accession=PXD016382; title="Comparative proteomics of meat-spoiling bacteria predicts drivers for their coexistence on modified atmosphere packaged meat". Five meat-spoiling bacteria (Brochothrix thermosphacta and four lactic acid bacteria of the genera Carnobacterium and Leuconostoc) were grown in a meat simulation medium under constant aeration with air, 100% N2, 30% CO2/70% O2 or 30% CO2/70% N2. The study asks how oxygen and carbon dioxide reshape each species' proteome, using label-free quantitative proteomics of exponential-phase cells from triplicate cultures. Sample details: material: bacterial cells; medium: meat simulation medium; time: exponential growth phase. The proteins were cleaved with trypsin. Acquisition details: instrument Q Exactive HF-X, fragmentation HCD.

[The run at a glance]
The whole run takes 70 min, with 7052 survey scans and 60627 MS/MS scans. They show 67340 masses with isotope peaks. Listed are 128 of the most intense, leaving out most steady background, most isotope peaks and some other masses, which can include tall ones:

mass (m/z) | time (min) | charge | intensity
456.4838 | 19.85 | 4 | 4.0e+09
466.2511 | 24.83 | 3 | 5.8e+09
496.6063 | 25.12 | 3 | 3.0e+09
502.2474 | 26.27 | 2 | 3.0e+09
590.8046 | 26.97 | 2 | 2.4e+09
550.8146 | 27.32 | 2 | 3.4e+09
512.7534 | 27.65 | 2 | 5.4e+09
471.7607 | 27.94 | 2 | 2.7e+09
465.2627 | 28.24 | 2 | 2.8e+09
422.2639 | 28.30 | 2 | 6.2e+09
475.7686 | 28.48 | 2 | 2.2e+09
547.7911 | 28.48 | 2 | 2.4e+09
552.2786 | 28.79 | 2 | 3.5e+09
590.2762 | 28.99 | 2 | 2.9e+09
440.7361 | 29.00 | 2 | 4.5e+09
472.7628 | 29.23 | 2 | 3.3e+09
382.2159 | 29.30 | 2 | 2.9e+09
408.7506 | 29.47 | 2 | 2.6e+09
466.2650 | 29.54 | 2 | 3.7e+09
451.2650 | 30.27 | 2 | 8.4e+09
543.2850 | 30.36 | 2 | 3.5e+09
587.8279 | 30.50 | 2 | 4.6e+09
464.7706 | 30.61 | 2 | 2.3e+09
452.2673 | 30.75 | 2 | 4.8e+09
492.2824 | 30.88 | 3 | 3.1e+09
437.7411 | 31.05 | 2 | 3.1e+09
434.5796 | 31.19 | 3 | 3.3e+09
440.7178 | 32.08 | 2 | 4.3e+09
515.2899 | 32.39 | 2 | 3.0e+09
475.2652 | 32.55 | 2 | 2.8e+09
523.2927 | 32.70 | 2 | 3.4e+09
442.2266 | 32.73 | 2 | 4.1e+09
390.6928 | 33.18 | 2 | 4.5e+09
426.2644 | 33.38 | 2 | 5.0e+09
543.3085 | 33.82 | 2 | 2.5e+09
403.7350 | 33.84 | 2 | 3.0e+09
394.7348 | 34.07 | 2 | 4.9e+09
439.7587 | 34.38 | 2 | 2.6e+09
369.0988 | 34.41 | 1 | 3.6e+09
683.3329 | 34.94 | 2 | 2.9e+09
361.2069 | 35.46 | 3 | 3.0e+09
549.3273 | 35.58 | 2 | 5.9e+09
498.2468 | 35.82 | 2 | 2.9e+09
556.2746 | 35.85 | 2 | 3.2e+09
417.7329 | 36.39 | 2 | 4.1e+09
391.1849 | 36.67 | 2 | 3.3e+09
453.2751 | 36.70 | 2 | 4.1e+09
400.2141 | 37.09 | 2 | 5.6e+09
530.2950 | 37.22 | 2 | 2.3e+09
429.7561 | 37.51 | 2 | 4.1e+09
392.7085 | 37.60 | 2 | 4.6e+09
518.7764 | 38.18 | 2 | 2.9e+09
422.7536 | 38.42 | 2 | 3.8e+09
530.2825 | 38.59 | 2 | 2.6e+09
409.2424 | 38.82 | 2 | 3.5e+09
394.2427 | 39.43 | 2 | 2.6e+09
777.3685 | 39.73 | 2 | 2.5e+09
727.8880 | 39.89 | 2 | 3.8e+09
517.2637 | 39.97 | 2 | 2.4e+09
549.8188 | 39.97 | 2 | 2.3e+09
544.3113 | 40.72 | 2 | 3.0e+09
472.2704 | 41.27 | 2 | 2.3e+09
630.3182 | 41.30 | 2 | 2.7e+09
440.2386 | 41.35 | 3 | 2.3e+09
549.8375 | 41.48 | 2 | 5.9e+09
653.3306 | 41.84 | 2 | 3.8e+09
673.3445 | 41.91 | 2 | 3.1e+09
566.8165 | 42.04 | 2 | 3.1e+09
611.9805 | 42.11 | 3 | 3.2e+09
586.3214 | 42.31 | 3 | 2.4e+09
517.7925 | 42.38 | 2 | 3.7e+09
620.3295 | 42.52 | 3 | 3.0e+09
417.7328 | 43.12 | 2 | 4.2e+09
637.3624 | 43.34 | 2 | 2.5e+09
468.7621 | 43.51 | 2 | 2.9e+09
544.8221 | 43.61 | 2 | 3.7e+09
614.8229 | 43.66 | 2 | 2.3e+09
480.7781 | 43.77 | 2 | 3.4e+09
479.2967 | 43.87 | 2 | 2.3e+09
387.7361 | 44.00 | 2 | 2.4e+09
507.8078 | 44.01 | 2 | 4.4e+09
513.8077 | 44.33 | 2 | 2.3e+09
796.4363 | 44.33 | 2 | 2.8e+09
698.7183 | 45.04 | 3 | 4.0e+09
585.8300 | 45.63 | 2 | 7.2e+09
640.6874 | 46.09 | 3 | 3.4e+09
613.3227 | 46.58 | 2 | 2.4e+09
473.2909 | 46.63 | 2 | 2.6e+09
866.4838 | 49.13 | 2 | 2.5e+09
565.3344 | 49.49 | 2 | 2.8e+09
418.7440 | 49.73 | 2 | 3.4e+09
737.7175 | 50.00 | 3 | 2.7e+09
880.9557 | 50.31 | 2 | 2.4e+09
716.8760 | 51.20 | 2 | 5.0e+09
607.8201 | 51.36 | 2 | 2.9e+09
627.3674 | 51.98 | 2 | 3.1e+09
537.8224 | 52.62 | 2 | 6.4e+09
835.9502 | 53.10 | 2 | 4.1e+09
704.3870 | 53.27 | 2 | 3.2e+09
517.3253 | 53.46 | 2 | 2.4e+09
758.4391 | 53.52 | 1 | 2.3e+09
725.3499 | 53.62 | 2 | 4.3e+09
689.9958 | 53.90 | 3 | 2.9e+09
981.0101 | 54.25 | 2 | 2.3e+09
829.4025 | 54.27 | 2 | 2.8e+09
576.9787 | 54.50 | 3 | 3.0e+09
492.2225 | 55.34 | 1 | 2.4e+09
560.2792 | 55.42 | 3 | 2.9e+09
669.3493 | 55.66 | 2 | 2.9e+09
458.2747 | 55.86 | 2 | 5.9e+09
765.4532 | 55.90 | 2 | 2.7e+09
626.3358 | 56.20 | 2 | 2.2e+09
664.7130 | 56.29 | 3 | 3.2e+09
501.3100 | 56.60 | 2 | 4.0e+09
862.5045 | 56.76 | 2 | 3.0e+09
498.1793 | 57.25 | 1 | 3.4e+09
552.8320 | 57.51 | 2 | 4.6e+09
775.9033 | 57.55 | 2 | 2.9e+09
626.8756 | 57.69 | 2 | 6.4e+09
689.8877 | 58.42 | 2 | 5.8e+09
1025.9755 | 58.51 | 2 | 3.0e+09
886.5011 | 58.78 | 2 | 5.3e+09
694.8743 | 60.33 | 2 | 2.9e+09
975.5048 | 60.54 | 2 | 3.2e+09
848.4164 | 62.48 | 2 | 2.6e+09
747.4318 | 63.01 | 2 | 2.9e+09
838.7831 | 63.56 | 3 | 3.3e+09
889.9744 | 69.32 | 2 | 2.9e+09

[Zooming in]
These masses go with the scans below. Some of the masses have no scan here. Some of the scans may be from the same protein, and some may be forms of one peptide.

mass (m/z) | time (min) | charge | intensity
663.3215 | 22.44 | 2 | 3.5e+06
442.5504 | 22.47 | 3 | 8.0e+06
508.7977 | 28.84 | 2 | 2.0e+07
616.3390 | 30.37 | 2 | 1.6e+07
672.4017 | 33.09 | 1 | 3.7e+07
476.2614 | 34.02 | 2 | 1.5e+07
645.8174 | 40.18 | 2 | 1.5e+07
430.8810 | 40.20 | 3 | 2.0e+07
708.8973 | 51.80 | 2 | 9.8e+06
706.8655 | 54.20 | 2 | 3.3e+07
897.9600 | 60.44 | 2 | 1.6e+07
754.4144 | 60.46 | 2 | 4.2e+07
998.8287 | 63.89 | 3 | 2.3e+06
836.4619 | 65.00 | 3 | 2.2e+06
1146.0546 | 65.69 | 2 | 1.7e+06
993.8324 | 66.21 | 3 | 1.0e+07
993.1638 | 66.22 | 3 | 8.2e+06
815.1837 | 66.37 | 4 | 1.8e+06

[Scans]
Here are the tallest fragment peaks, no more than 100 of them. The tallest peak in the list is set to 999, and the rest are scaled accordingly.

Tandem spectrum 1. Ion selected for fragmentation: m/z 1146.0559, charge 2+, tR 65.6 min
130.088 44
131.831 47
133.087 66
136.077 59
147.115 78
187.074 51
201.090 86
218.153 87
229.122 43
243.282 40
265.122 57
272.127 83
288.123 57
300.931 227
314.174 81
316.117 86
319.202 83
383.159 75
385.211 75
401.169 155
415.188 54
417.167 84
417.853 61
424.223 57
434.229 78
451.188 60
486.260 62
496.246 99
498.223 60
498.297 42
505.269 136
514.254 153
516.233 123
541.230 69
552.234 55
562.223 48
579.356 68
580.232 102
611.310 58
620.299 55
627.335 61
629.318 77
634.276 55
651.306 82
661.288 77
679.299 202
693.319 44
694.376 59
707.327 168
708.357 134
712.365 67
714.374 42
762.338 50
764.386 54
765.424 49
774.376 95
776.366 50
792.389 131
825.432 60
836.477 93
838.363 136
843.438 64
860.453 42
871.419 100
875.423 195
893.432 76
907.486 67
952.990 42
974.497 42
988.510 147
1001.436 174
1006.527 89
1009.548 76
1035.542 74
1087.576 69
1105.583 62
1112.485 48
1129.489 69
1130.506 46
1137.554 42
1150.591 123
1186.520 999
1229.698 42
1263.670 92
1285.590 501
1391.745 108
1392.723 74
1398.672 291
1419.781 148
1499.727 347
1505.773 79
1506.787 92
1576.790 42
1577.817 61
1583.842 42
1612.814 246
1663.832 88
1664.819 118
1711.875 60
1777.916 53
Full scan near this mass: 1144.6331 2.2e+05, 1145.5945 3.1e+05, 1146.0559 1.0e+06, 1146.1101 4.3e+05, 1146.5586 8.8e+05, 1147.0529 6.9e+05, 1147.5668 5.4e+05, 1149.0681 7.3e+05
Ranked matches:
- YTGEEVLTLVGQYMSDADTAK (almost certain)
Source protein: GTP diphosphokinase (KII88_00940, A0AB35FWK3)
Annotation: y1+ at 147.115; y2+ at 218.153; y3+ at 319.202; y4+ at 434.229; y5+ at 505.269; y6+ at 620.299; y7+ at 707.327; y8+ at 838.363; y9+ at 1001.436; y10+ at 1129.489; y11+ at 1186.520; y12+ at 1285.590; y13+ at 1398.672; y14+ at 1499.727; y15+ at 1612.814; y16+ at 1711.875; b2+ at 265.122; b4+ at 451.188; b5+ at 580.232; b6+ at 679.299; b7+ at 792.389; b8+ at 893.432; b9+ at 1006.527; b10+ at 1105.583; y1-NH3+ at 130.088; y10-NH3+ at 1112.485; b5-H2O+ at 562.223; b6-H2O+ at 661.288; b7-H2O+ at 774.376; b8-H2O+ at 875.423; b9-H2O+ at 988.510; b10-H2O+ at 1087.576; a5+ at 552.234; a6+ at 651.306; p-NH3++ at 1137.554; internal GE at 187.074; internal EV at 229.122; internal TGE at 288.123; internal GEE at 316.117; internal GEEV at 415.188; internal TGEE at 417.167; immonium Y at 136.077
Apparently also in the isolation window: EAAEILSANGAIDQAAADTFIAK, 2+, precursor 1145.59. Ions: b2+ at 201.090; b3+ at 272.127; b4+ at 401.169; b5+ at 514.254; y5+ at 579.356; b7+ at 714.374; y7+ at 765.424; y11+ at 1150.591; y12+ at 1263.670; y15+ at 1505.773

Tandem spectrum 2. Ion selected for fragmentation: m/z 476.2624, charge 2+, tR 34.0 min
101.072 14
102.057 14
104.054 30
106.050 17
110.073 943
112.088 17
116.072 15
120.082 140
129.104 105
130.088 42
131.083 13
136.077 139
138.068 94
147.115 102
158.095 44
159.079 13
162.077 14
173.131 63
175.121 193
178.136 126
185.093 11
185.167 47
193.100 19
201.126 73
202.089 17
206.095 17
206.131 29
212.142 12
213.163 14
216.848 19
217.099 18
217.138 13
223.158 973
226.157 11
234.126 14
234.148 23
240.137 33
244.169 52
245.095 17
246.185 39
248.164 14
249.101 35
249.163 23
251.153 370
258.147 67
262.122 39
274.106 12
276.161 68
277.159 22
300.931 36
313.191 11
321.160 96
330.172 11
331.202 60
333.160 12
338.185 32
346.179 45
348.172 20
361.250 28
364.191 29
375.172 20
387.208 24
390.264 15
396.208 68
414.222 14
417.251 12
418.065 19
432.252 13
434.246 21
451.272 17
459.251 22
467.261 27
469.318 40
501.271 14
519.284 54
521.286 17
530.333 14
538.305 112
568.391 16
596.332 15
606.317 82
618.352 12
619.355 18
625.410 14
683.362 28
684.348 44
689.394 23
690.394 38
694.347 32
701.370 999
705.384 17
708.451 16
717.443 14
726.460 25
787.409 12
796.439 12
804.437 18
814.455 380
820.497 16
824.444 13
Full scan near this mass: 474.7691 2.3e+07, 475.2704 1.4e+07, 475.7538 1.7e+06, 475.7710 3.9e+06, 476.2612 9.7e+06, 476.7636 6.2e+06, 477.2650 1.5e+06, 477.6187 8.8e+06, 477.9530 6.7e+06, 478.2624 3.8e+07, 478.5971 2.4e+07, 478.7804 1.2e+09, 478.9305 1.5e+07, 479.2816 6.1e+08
Ranked matches:
- HIYSIYR (almost certain)
Source protein: GTP diphosphokinase (KII88_00940, A0AB35FWK3)
Annotation: y1+ at 175.121; y2+ at 338.185; y3+ at 451.272; y4+ at 538.305; y5+ at 701.370; y6+ at 814.455; b2+ at 251.153; b3+ at 414.222; y1-NH3+ at 158.095; y2-NH3+ at 321.160; y3-NH3+ at 434.246; y5-H2O+ at 683.362; y5-NH3+ at 684.348; y6-H2O+ at 796.439; b3-H2O+ at 396.208; b5-H2O+ at 596.332; a2+ at 223.158; p-H2O++ at 467.261; internal SI-CO at 173.131; internal SI at 201.126; internal IY-CO at 249.163; internal IY at 277.159; internal IYS-H2O at 346.179; internal IYS at 364.191; immonium H at 110.073; immonium R-NH3 at 112.088; immonium Y at 136.077

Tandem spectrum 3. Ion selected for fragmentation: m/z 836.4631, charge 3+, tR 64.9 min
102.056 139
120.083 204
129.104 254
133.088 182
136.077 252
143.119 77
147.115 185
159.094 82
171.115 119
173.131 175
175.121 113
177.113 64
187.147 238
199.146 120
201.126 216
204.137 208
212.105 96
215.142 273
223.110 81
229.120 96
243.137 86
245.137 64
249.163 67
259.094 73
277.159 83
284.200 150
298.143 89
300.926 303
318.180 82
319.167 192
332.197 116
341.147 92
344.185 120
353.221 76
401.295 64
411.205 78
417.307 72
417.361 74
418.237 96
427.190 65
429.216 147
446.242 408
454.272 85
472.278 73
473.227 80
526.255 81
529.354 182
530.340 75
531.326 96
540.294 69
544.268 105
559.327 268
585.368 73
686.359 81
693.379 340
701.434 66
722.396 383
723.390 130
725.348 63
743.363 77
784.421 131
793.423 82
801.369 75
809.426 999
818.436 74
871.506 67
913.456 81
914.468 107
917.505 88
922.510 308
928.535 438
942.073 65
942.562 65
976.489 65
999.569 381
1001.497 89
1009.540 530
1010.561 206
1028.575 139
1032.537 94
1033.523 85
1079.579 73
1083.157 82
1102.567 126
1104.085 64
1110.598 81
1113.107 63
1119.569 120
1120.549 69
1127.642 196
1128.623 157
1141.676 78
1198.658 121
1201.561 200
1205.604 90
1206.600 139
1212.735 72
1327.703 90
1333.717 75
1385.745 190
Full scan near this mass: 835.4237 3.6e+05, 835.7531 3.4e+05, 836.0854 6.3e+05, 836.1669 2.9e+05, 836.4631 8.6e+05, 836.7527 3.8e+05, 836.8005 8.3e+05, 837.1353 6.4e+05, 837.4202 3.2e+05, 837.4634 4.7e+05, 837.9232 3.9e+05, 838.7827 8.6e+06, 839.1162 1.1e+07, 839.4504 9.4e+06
Ranked matches:
- LGISTIKWELEDLSLSYLNQGK (almost certain)
Source protein: GTP diphosphokinase (KII88_00940, A0AB35FWK3)
Annotation: y1+ at 147.115; y2+ at 204.137; y3+ at 332.197; y4+ at 446.242; y5+ at 559.327; y6+ at 722.396; y7+ at 809.426; y8+ at 922.510; y9+ at 1009.540; b2+ at 171.115; b3+ at 284.200; b5+ at 472.278; b6+ at 585.368; b10+ at 1141.676; b12+ at 1385.745; b12++ at 693.379; y1-H2O+ at 129.104; y4-NH3+ at 429.216; y19-NH3++ at 1104.085; b4-H2O+ at 353.221; b5-H2O+ at 454.272; b19-H2O++ at 1079.579; a2+ at 143.119; internal IS-CO at 173.131; internal IS at 201.126; internal DL at 229.120; internal EL at 243.137; internal YL-CO at 249.163; internal YL at 277.159; immonium E at 102.056; immonium Y at 136.077; immonium W at 159.094
Apparently also in the isolation window: TLEEAQAGDNIGALLR, 2+, precursor 835.95. Ions: y1+ at 175.121; b2+ at 215.142; b3+ at 344.185; y3+ at 401.295; b4+ at 473.227; y5+ at 529.354; b5+ at 544.268; b7+ at 743.363; y8+ at 871.506; y9+ at 928.535; y10+ at 999.569; y13+ at 1327.703

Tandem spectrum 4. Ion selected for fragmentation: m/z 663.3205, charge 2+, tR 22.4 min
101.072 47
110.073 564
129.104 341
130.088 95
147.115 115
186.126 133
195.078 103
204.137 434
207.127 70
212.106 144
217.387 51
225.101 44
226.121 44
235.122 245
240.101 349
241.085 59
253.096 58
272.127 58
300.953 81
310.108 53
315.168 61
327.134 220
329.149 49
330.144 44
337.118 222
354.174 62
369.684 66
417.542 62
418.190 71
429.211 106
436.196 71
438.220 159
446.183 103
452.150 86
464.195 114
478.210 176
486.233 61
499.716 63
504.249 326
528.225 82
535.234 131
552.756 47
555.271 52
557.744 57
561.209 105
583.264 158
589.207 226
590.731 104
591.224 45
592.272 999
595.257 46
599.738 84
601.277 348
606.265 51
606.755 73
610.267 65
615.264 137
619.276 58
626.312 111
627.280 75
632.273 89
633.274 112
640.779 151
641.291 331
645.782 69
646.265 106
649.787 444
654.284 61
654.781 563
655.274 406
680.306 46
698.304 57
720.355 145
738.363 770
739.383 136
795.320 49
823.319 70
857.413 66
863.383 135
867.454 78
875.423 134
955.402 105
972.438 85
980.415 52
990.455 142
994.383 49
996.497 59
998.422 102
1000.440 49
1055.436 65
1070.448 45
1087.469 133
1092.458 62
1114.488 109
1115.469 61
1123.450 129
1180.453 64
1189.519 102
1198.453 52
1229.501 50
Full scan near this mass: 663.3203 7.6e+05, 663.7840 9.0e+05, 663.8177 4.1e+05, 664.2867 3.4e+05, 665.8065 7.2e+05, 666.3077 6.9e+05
Ranked matches:
- NSQEQLAENHR (highly likely)
Source protein: GTP diphosphokinase (KII88_00940, A0AB35FWK3)
Annotation: y4+ at 555.271; y5+ at 626.312; y7+ at 867.454; y8+ at 996.497; b3+ at 330.144; immonium Q at 101.072; immonium H at 110.073

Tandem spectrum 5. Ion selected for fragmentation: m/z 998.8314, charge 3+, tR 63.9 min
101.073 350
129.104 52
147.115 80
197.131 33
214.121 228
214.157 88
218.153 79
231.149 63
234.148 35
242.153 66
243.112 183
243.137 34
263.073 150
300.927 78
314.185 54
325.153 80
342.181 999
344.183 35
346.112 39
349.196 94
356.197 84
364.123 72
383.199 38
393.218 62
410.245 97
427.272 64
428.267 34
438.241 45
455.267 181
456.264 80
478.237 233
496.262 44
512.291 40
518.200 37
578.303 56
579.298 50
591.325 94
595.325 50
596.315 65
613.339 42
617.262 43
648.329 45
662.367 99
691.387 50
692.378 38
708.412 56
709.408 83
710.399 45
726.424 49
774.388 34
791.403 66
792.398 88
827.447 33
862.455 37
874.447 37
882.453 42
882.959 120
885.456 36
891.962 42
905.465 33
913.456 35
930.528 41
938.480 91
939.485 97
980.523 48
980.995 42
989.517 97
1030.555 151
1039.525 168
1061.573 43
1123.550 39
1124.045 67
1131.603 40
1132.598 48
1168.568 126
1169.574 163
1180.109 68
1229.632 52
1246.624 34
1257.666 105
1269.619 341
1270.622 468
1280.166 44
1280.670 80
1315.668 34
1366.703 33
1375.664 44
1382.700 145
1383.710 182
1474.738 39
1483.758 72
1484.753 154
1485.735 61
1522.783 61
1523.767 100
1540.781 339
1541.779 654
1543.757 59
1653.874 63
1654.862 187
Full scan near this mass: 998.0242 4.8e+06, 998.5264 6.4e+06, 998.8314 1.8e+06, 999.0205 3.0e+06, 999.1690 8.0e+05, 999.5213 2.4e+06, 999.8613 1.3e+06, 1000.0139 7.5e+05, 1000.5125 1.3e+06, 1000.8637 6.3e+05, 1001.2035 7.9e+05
Ranked matches:
- M(ox)DTATVISGYLHDVVEDTPATLADVESK at M+1 (highly likely)
Source protein: GTP diphosphokinase (KII88_00940, A0AB35FWK3)
Annotation: y1+ at 147.115; y2+ at 234.148; y6+ at 648.329; y8+ at 862.455; y10+ at 1030.555; y11+ at 1131.603; y12+ at 1246.624; y13+ at 1375.664; y14+ at 1474.738; y17++ at 913.456; y21++ at 1123.550; y22++ at 1180.109; y23++ at 1229.632; y24++ at 1280.166; y25++ at 1315.668; b2+ at 263.073; b3+ at 364.123; b11+ at 1168.568; y1-H2O+ at 129.104; b3-H2O+ at 346.112; b5-H2O+ at 518.200; b6-H2O+ at 617.262; y21++ isotope at 1124.045; y11+ isotope at 1132.598; b11+ isotope at 1169.574; y24++ isotope at 1280.670

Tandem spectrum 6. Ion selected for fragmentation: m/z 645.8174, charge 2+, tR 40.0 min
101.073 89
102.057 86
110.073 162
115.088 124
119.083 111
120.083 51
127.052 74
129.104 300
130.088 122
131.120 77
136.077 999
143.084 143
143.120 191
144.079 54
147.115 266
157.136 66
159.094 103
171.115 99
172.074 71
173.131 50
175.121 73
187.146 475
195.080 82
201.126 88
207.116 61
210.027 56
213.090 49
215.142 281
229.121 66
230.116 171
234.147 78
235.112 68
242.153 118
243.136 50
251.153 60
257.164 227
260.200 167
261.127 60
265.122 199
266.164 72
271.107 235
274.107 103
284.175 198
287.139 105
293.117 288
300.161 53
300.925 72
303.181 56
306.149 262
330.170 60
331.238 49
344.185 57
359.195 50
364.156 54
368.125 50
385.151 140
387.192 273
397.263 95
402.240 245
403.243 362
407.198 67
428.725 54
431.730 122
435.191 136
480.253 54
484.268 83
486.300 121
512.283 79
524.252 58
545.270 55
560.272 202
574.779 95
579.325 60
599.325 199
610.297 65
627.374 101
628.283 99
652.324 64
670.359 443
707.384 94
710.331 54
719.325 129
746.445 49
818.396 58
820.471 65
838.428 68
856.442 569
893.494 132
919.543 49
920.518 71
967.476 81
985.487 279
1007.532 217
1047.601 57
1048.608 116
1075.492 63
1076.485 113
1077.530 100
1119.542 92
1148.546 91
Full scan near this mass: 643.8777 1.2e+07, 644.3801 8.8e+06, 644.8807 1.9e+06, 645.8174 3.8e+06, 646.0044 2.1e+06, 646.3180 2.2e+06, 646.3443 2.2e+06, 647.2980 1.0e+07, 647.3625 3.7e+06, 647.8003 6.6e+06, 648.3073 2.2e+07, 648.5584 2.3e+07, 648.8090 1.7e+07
Ranked matches:
- AAYEWASDLHK (almost certain)
Source protein: GTP diphosphokinase (KII88_00940, A0AB35FWK3)
Annotation: y1+ at 147.115; y2+ at 284.175; y3+ at 397.263; y4+ at 512.283; y5+ at 599.325; y5++ at 300.161; y6+ at 670.359; y7+ at 856.442; y7++ at 428.725; y8+ at 985.487; y9+ at 1148.546; y9++ at 574.779; y10++ at 610.297; b2+ at 143.084; b3+ at 306.149; b4+ at 435.191; y1-H2O+ at 129.104; y1-NH3+ at 130.088; y2-H2O+ at 266.164; y7-H2O+ at 838.428; y8-H2O+ at 967.476; a2+ at 115.088; a4+ at 407.198; internal ASD at 274.107; internal AYE at 364.156; internal ASDL at 387.192; immonium E at 102.057; immonium H at 110.073; immonium Y at 136.077; immonium W at 159.094

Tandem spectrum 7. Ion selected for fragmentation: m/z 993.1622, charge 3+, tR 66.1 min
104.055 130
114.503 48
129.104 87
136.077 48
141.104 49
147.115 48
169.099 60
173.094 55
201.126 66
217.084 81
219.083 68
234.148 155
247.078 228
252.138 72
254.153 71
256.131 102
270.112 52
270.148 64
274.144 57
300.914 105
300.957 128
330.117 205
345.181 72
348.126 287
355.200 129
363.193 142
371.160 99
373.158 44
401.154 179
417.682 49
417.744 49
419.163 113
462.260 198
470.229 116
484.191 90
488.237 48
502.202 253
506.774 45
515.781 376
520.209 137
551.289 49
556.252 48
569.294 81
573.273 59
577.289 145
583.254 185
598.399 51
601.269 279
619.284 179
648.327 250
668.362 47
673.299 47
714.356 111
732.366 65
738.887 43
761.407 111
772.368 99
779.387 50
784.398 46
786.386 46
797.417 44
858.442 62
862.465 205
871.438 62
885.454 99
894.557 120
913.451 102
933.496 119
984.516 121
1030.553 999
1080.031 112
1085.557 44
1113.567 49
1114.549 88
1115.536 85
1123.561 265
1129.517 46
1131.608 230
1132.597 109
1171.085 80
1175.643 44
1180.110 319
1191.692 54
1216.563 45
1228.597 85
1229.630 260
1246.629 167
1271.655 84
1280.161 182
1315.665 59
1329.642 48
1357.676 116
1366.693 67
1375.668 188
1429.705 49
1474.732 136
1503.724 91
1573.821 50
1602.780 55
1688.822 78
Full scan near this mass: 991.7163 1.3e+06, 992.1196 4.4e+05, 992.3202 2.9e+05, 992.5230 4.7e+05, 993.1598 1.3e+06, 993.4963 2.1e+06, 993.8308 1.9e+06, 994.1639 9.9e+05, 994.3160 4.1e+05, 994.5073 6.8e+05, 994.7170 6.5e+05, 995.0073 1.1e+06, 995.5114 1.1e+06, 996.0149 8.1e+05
Ranked matches:
- MDTATVISGYLHDVVEDTPATLADVESK (almost certain)
Source protein: GTP diphosphokinase (KII88_00940, A0AB35FWK3)
Annotation: y1+ at 147.115; y2+ at 234.148; y3+ at 363.193; y4+ at 462.260; y5+ at 577.289; y6+ at 648.327; y7+ at 761.407; y8+ at 862.465; y9+ at 933.496; y10+ at 1030.553; y10++ at 515.781; y11+ at 1131.608; y12+ at 1246.629; y13+ at 1375.668; y14+ at 1474.732; y15+ at 1573.821; y16+ at 1688.822; y17++ at 913.451; y20++ at 1080.031; y21++ at 1123.561; y22++ at 1180.110; y23++ at 1229.630; y24++ at 1280.161; y25++ at 1315.665; b2+ at 247.078; b3+ at 348.126; b4+ at 419.163; b5+ at 520.209; b6+ at 619.284; b7+ at 732.366; b14+ at 1503.724; b15+ at 1602.780; y1-H2O+ at 129.104; y3-H2O+ at 345.181; y3-H2O++ at 173.094; y10-H2O++ at 506.774; y11-H2O+ at 1113.567; y12-H2O+ at 1228.597; y21-H2O++ at 1114.549; y22-H2O++ at 1171.085; y24-NH3++ at 1271.655; y26-NH3++ at 1357.676; b3-H2O+ at 330.117; b4-H2O+ at 401.154; b5-H2O+ at 502.202; b6-H2O+ at 601.269; b7-H2O+ at 714.356; a2+ at 219.083; internal PA-CO at 141.104; internal PA at 169.099; internal TV at 201.126; internal DT at 217.084; internal TPA-H2O at 252.138; internal TAT-H2O at 256.131; internal TPA at 270.148; internal TAT at 274.144; immonium M at 104.055; immonium Y at 136.077

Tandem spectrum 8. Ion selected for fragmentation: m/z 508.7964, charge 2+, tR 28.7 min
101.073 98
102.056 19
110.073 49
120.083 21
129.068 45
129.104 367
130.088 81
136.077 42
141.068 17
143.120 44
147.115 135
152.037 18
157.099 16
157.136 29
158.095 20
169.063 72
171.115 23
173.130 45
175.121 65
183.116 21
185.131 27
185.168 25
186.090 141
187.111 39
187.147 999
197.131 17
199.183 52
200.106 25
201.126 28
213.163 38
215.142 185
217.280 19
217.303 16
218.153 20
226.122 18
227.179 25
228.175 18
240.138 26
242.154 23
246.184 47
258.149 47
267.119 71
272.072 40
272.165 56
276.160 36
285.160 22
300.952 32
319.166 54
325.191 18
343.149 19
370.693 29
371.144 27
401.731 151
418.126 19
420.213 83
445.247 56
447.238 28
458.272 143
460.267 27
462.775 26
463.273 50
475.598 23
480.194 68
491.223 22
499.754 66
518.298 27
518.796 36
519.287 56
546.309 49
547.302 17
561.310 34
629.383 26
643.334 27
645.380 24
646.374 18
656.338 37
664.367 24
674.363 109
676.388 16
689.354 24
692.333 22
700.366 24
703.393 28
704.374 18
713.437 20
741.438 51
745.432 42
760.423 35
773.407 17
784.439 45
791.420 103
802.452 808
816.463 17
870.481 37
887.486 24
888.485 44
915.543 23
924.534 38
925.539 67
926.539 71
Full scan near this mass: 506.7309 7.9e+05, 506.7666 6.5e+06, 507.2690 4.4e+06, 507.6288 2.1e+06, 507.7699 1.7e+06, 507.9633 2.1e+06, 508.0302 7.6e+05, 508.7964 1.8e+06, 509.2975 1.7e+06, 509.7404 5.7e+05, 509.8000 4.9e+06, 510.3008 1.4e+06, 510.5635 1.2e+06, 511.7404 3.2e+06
Ranked matches:
- TLGALREEK (almost certain)
Source protein: GTP diphosphokinase (KII88_00940, A0AB35FWK3)
Annotation: y1+ at 147.115; y2+ at 276.160; y4+ at 561.310; y6+ at 745.432; y7+ at 802.452; y7++ at 401.731; y8+ at 915.543; y8++ at 458.272; b2+ at 215.142; b3+ at 272.165; b7+ at 741.438; b8+ at 870.481; y1-H2O+ at 129.104; y1-NH3+ at 130.088; y2-H2O+ at 258.149; y7-H2O+ at 784.439; b2-H2O+ at 197.131; b4-H2O+ at 325.191; a2+ at 187.147; a7+ at 713.437; internal GA-CO at 101.073; internal GA at 129.068; internal LG-CO at 143.120; internal AL-CO at 157.136; internal LG at 171.115; internal AL at 185.131; internal LGA at 242.154; immonium E at 102.056

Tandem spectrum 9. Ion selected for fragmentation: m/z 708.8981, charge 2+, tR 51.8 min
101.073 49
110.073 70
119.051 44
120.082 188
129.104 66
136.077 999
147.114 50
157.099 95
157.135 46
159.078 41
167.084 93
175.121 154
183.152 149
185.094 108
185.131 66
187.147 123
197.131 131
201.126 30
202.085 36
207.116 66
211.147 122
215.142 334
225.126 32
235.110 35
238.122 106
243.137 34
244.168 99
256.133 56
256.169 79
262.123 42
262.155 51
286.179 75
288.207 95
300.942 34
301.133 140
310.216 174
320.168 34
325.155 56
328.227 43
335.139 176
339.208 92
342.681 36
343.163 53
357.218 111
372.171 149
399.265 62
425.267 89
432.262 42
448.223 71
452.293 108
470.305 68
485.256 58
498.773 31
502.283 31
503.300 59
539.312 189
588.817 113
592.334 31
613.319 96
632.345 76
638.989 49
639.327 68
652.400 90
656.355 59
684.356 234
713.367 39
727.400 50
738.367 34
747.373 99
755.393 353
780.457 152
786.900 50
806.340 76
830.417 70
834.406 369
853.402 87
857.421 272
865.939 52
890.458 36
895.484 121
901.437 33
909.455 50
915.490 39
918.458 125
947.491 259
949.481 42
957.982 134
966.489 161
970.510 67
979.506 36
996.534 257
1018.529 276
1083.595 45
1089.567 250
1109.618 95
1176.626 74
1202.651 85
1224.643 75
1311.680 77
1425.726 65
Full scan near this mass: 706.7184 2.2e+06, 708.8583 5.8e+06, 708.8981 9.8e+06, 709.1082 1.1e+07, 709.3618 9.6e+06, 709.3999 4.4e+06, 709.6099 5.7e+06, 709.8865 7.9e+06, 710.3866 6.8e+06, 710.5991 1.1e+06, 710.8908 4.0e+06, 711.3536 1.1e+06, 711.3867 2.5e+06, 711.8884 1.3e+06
Ranked matches:
- ITIAALSDEAGISR (almost certain)
Source protein: TetR/AcrR family transcriptional regulator (KIJ12_04535, A0A9Q3SWU7)
Annotation: y1+ at 175.121; y2+ at 262.155; y4+ at 432.262; y5+ at 503.300; y6+ at 632.345; y7+ at 747.373; y8+ at 834.406; y9+ at 947.491; y10+ at 1018.529; y11+ at 1089.567; y12+ at 1202.651; b2+ at 215.142; b3+ at 328.227; b4+ at 399.265; b5+ at 470.305; b2-H2O+ at 197.131; b3-H2O+ at 310.216; b5-H2O+ at 452.293; a2+ at 187.147; internal IAA at 256.169; internal TIA at 286.179; internal TIAA at 357.218
Apparently also in the isolation window: YHALQAAYPSASFNSDITDQINHLR, 4+, precursor 708.86. Ions: y2+ at 288.207; b2+ at 301.133; b3+ at 372.171; y3+ at 425.267; b4+ at 485.256; y4+ at 539.312; b5+ at 613.319; y5+ at 652.400; b6+ at 684.356; b7+ at 755.393; y6+ at 780.457; y7+ at 895.484; b8+ at 918.458; y8+ at 996.534; y9+ at 1109.618; y10+ at 1224.643; y11+ at 1311.680; y12+ at 1425.726

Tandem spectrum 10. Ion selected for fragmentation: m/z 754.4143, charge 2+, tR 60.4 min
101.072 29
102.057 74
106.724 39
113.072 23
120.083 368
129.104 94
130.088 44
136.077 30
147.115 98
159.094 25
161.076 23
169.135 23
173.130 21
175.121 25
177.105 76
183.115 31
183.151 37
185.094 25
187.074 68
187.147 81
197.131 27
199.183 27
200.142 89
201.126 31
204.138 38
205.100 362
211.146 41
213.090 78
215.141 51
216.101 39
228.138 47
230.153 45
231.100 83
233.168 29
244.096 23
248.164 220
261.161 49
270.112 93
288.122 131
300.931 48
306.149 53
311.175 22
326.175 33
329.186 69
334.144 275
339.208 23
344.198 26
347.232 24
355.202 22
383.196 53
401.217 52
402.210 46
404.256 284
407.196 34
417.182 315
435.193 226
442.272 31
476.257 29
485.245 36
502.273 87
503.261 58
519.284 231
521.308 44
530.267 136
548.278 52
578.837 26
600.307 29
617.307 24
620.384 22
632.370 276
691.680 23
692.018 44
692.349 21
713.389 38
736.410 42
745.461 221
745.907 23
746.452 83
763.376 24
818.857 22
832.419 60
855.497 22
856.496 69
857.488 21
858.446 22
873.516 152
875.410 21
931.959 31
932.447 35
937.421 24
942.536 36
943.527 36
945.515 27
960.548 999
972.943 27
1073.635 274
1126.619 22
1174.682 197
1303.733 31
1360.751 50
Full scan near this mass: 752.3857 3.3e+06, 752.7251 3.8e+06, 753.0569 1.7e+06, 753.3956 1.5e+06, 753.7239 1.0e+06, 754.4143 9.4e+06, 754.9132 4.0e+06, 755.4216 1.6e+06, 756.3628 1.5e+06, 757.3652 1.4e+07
Ranked matches:
- FGETISQIIDGVTK (almost certain)
Source protein: GTP diphosphokinase (KII88_00940, A0AB35FWK3)
Annotation: y1+ at 147.115; y2+ at 248.164; y3+ at 347.232; y4+ at 404.256; y5+ at 519.284; y6+ at 632.370; y7+ at 745.461; y8+ at 873.516; y9+ at 960.548; y10+ at 1073.635; y11+ at 1174.682; y12+ at 1303.733; y13+ at 1360.751; b2+ at 205.100; b3+ at 334.144; b4+ at 435.193; b5+ at 548.278; b7+ at 763.376; y1-H2O+ at 129.104; y1-NH3+ at 130.088; y2-H2O+ at 230.153; y8-H2O+ at 855.497; y8-NH3+ at 856.496; y9-H2O+ at 942.536; y9-NH3+ at 943.527; y11-H2O++ at 578.837; b4-H2O+ at 417.182; b5-H2O+ at 530.267; b6-H2O+ at 617.307; b8-H2O+ at 858.446; a2+ at 177.105; a3+ at 306.149; a4+ at 407.196; p-NH3++ at 745.907; internal IS-CO at 173.130; internal IS-H2O at 183.115; internal GE at 187.074; internal TI-CO at 187.147; internal TI-H2O at 197.131; internal IS at 201.126; internal ET-H2O at 213.090; internal TI at 215.141; internal SQ at 216.101; internal ET at 231.100; internal GET-H2O at 270.112; internal GET at 288.122; internal ISQ-H2O at 311.175; internal ISQ at 329.186; internal ISQI at 442.272; immonium Q at 101.072; immonium E at 102.057; immonium F at 120.083

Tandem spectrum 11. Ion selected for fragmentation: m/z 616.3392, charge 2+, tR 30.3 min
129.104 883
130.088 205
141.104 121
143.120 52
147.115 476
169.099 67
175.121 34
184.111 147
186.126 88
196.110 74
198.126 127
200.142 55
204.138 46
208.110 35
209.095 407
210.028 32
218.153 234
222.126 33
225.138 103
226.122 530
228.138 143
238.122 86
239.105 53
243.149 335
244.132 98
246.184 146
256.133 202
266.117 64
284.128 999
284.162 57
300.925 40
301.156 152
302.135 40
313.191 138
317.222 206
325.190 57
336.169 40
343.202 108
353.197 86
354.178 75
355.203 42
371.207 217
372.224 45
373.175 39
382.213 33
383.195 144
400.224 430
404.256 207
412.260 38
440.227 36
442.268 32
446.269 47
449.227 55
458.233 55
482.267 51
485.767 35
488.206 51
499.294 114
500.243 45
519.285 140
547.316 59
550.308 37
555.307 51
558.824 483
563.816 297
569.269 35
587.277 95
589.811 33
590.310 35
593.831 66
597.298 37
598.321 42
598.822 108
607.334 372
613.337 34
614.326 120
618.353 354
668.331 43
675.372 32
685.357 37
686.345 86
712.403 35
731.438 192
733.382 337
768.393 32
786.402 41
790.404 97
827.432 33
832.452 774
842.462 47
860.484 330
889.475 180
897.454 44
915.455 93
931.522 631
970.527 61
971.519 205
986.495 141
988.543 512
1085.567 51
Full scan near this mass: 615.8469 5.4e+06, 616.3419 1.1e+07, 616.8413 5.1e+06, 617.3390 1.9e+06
Ranked matches:
- QATVSGEIEAVK (almost certain)
Source protein: SpaA isopeptide-forming pilin-related protein (RAK27_14085, A0AAW9JTC4, Carnobacterium maltaromaticum)
Annotation: y1+ at 147.115; y2+ at 246.184; y3+ at 317.222; y4+ at 446.269; y8+ at 832.452; y9+ at 931.522; b3+ at 301.156; b4+ at 400.224; b8+ at 786.402; b9+ at 915.455; b10+ at 986.495; b11+ at 1085.567; y1-H2O+ at 129.104; y1-NH3+ at 130.088; b3-NH3+ at 284.128; b4-H2O+ at 382.213; b4-NH3+ at 383.195; b8-H2O+ at 768.393; p-H2O++ at 607.334; internal VSG-H2O at 226.122; internal VSG at 244.132; internal VSGE at 373.175

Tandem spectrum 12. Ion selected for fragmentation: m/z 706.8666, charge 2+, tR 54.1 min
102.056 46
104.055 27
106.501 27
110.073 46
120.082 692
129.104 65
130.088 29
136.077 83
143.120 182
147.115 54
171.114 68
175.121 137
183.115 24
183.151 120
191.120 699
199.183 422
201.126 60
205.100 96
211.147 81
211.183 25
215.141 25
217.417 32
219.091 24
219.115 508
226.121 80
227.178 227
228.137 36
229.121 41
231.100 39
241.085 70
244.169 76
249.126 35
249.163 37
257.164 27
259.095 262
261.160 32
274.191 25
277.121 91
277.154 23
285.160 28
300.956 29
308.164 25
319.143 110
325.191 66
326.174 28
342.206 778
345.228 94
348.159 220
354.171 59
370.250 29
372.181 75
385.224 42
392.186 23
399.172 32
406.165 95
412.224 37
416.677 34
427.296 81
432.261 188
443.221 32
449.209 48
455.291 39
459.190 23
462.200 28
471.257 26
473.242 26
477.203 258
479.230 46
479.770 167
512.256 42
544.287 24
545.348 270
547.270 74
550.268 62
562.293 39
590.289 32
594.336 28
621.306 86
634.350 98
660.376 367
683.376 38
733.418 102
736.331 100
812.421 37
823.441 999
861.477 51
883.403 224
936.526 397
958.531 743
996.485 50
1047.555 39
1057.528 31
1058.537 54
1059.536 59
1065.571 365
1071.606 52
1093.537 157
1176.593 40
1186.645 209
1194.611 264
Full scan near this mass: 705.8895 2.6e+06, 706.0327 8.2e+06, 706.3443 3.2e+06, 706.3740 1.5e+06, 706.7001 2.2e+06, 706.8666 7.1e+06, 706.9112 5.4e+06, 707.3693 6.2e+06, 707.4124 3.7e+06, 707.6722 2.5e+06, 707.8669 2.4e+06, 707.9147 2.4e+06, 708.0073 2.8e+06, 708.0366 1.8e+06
Ranked matches:
- AFEEIYDLSAVR (almost certain)
Source protein: GTP diphosphokinase (KII88_00940, A0AB35FWK3)
Annotation: y1+ at 175.121; y2+ at 274.191; y3+ at 345.228; y4+ at 432.261; y5+ at 545.348; y6+ at 660.376; y7+ at 823.441; y7++ at 412.224; y8+ at 936.526; y9+ at 1065.571; y10+ at 1194.611; b2+ at 219.115; b3+ at 348.159; b4+ at 477.203; b5+ at 590.289; y2-NH3+ at 257.164; y9-H2O+ at 1047.555; y10-H2O+ at 1176.593; b4-H2O+ at 459.190; a2+ at 191.120; a4+ at 449.209; a5+ at 562.293; internal AV-CO at 143.120; internal AV at 171.114; internal LS-H2O at 183.115; internal LS at 201.126; internal DL at 229.121; internal EE-CO at 231.100; internal EE-H2O at 241.085; internal FE-CO at 249.126; internal EE at 259.095; internal FE at 277.121; internal EEI-H2O at 354.171; internal EEI at 372.181; internal IYD at 392.186; internal FEE at 406.165; immonium E at 102.056; immonium F at 120.082; immonium Y at 136.077
Apparently also in the isolation window: LIDLPQVSSLAEK, 2+, precursor 706.91. Ions: y1+ at 147.115; b2+ at 227.178; b3+ at 342.206; b4+ at 455.291; y6+ at 634.350; y7+ at 733.418; y8+ at 861.477; y9+ at 958.531; y11+ at 1186.645

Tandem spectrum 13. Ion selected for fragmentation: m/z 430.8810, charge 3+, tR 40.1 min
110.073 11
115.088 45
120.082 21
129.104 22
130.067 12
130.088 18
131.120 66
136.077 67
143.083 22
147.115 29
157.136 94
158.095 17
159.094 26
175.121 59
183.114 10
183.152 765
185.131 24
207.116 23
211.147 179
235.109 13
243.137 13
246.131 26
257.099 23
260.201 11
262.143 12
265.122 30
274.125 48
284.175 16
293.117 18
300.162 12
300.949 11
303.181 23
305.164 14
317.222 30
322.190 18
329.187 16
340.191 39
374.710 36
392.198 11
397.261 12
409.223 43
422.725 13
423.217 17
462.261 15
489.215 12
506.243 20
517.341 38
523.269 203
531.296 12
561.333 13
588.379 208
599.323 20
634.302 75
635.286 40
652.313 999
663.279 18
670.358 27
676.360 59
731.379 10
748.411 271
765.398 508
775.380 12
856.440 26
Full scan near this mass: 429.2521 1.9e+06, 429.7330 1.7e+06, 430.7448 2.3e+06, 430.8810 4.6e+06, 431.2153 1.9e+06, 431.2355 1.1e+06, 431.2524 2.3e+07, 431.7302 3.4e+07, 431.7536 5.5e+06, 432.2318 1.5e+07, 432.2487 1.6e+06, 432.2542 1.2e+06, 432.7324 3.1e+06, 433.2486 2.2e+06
The same neutral mass as scan 6, at another charge and at about the same time. Shared peaks include scan 6's b2+, y1+, y2+, y3+, y5+, y5++, y6+ and y7+.
Ranked matches:
- AAYEWASDLHK (highly likely)
Source protein: GTP diphosphokinase (KII88_00940, A0AB35FWK3)
Annotation: y1+ at 147.115; y2+ at 284.175; y3+ at 397.261; y5+ at 599.323; y5++ at 300.162; y6+ at 670.358; y7+ at 856.440; b2+ at 143.083; y1-H2O+ at 129.104; y1-NH3+ at 130.088; a2+ at 115.088; immonium H at 110.073; immonium Y at 136.077; immonium W at 159.094

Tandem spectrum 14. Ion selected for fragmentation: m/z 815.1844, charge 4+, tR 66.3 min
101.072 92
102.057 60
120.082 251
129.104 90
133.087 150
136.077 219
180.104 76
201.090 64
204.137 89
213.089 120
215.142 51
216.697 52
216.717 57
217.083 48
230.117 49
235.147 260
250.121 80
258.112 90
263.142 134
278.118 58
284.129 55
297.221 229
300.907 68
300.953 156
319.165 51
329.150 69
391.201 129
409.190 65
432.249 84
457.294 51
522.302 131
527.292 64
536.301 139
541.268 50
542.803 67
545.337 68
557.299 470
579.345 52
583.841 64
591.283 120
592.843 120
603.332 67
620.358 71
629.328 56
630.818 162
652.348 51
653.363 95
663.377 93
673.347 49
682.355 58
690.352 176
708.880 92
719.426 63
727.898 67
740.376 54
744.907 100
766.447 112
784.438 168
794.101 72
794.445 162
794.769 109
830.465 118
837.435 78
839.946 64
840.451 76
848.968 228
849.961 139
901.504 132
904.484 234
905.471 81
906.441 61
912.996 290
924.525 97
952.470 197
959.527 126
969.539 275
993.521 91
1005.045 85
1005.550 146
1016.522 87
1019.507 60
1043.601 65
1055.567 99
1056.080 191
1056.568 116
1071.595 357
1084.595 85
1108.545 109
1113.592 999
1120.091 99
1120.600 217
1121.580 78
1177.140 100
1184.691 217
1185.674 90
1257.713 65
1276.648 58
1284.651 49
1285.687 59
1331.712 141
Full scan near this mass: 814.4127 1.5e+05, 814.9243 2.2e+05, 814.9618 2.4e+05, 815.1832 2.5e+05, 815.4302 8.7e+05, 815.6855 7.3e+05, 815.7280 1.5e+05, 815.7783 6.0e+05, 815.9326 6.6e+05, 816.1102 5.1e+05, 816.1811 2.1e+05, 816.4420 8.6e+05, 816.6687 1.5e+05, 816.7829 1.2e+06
Ranked matches:
- YVQEAVSEIETAIQELELQHIDVYGRPK (almost certain)
Source protein: GTP diphosphokinase (KII88_00940, A0AB35FWK3)
Annotation: y4+ at 457.294; y5+ at 620.358; y6+ at 719.426; y9+ at 1084.595; y9++ at 542.803; y11++ at 663.377; y12++ at 727.898; y13++ at 784.438; y14++ at 848.968; y15++ at 912.996; y16++ at 969.539; y17++ at 1005.045; y18++ at 1055.567; y19++ at 1120.091; y22++ at 1284.651; b2+ at 263.142; b3+ at 391.201; b5+ at 591.283; b6+ at 690.352; b8+ at 906.441; b9+ at 1019.507; y1-H2O+ at 129.104; y5-NH3+ at 603.332; y14-H2O++ at 839.946; y14-NH3++ at 840.451; y15-NH3++ at 904.484; a2+ at 235.147; internal QEA at 329.150; immonium Q at 101.072; immonium E at 102.057; immonium Y at 136.077; y17++ isotope at 1005.550; y19++ isotope at 1120.600

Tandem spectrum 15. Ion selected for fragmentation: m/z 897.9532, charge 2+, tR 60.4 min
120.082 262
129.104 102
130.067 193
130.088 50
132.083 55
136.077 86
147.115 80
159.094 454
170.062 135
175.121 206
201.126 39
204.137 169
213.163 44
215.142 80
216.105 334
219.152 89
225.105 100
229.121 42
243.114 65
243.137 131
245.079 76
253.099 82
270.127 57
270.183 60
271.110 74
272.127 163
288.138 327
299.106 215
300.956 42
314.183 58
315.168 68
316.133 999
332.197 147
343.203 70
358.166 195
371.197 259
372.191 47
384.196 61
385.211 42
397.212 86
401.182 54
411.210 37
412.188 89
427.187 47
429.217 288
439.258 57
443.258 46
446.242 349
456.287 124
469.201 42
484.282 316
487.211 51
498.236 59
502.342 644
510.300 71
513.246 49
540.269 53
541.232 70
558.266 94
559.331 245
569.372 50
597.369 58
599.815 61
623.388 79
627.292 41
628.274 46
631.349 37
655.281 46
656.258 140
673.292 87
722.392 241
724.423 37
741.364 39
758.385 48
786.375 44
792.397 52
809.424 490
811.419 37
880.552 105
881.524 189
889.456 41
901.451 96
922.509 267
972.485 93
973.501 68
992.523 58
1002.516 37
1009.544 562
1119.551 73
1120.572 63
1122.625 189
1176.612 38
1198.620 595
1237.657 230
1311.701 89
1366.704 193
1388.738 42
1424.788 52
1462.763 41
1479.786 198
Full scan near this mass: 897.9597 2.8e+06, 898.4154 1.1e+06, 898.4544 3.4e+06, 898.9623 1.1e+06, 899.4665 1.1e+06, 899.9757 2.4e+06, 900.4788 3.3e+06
Compared with scan 3, this peptide measures about 712.48 Da lighter. Shared peaks include scan 3's y2+, y3+, y4+, y5+, y6+, y7+, y8+ and y9+.
Ranked matches:
- WELEDLSLSYLNQGK (highly likely)
Source protein: GTP diphosphokinase (KII88_00940, A0AB35FWK3)
Annotation: y1+ at 147.115; y2+ at 204.137; y3+ at 332.197; y4+ at 446.242; y5+ at 559.331; y6+ at 722.392; y7+ at 809.424; y8+ at 922.509; y9+ at 1009.544; y10+ at 1122.625; y11+ at 1237.657; y12+ at 1366.704; y13+ at 1479.786; b2+ at 316.133; b3+ at 429.217; b4+ at 558.266; b5+ at 673.292; b6+ at 786.375; y1-H2O+ at 129.104; y1-NH3+ at 130.088; y3-NH3+ at 315.168; y7-NH3+ at 792.397; y9-NH3+ at 992.523; y13-NH3+ at 1462.763; b3-H2O+ at 411.210; b5-H2O+ at 655.281; a2+ at 288.138; a6+ at 758.385; internal LS at 201.126; internal EL-CO at 215.142; internal DL at 229.121; internal NQ at 243.114; internal EL at 243.137; internal ED at 245.079; internal LED at 358.166; internal ELED at 487.211; immonium Y at 136.077; immonium W at 159.094

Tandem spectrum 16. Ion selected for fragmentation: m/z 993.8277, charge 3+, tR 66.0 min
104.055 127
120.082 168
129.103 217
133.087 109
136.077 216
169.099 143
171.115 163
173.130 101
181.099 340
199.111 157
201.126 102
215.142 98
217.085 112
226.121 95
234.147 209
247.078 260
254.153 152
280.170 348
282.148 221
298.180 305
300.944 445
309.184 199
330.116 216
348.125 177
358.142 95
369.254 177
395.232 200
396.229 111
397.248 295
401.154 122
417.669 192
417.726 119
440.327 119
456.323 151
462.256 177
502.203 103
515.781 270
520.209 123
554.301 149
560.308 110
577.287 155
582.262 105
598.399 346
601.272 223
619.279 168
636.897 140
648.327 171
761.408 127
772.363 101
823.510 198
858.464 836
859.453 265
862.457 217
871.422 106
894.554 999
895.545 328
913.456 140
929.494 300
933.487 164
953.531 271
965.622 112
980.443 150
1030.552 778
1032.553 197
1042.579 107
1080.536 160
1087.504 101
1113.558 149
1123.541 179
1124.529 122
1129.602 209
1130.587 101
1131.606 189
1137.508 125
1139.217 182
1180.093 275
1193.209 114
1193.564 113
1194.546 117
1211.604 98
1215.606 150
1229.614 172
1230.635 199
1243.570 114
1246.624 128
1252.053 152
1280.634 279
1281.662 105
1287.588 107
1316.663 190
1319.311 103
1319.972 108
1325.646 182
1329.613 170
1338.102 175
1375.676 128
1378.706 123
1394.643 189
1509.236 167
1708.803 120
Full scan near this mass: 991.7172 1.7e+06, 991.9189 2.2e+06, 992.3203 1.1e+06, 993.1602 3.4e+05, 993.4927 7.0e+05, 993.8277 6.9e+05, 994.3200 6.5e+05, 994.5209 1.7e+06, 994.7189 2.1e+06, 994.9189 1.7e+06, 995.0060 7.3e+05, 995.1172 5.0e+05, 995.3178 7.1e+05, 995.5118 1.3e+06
Ranked matches:
- MDTATVISGYLHDVVEDTPATLADVESK at M+2 (almost certain)
Source protein: GTP diphosphokinase (KII88_00940, A0AB35FWK3)
Annotation: y2+ at 234.147; y4+ at 462.256; y5+ at 577.287; y6+ at 648.327; y7+ at 761.408; y8+ at 862.457; y9+ at 933.487; y10+ at 1030.552; y10++ at 515.781; y11+ at 1131.606; y12+ at 1246.624; y13+ at 1375.676; y17++ at 913.456; y21++ at 1123.541; y22++ at 1180.093; y23++ at 1229.614; b2+ at 247.078; b3+ at 348.125; b5+ at 520.209; b6+ at 619.279; y1-H2O+ at 129.103; b3-H2O+ at 330.116; b4-H2O+ at 401.154; b5-H2O+ at 502.203; b6-H2O+ at 601.272; immonium M at 104.055; immonium Y at 136.077

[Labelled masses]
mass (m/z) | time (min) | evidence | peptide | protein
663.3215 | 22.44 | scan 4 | NSQEQLAENHR | GTP diphosphokinase (A0AB35FWK3)
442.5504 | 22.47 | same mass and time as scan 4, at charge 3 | NSQEQLAENHR | GTP diphosphokinase (A0AB35FWK3)
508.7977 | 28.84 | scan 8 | TLGALREEK | GTP diphosphokinase (A0AB35FWK3)
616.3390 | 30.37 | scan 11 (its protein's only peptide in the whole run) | QATVSGEIEAVK | SpaA isopeptide-forming pilin-related protein (A0AAW9JTC4) (rests on one peptide)
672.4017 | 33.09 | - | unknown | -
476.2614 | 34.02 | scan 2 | HIYSIYR | GTP diphosphokinase (A0AB35FWK3)
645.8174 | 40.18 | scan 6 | AAYEWASDLHK | GTP diphosphokinase (A0AB35FWK3)
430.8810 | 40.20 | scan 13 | AAYEWASDLHK | GTP diphosphokinase (A0AB35FWK3)
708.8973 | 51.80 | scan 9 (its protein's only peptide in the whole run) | ITIAALSDEAGISR | TetR/AcrR family transcriptional regulator (A0A9Q3SWU7) (rests on one peptide)
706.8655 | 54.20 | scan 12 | AFEEIYDLSAVR | GTP diphosphokinase (A0AB35FWK3)
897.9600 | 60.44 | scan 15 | WELEDLSLSYLNQGK | GTP diphosphokinase (A0AB35FWK3)
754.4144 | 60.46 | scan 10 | FGETISQIIDGVTK | GTP diphosphokinase (A0AB35FWK3)
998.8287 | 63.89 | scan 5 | M(ox)DTATVISGYLHDVVEDTPATLADVESK at M+1 | GTP diphosphokinase (A0AB35FWK3)
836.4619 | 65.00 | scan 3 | LGISTIKWELEDLSLSYLNQGK | GTP diphosphokinase (A0AB35FWK3)
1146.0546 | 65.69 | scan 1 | YTGEEVLTLVGQYMSDADTAK | GTP diphosphokinase (A0AB35FWK3)
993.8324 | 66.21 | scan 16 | MDTATVISGYLHDVVEDTPATLADVESK at M+2 | GTP diphosphokinase (A0AB35FWK3)
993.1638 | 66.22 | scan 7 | MDTATVISGYLHDVVEDTPATLADVESK | GTP diphosphokinase (A0AB35FWK3)
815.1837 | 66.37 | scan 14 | YVQEAVSEIETAIQELELQHIDVYGRPK | GTP diphosphokinase (A0AB35FWK3)

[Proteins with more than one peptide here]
- Scans 1, 2, 3, 4, 5, 6, 7, 8, 10, 12, 13, 14, 15 and 16: 11 peptides of GTP diphosphokinase (KII88_00940, A0AB35FWK3). These scans cover residues 7-27, 30-40, 66-107, 115-125, 151-159, 178-199, 217-251 and 259-270 of its 745 residues.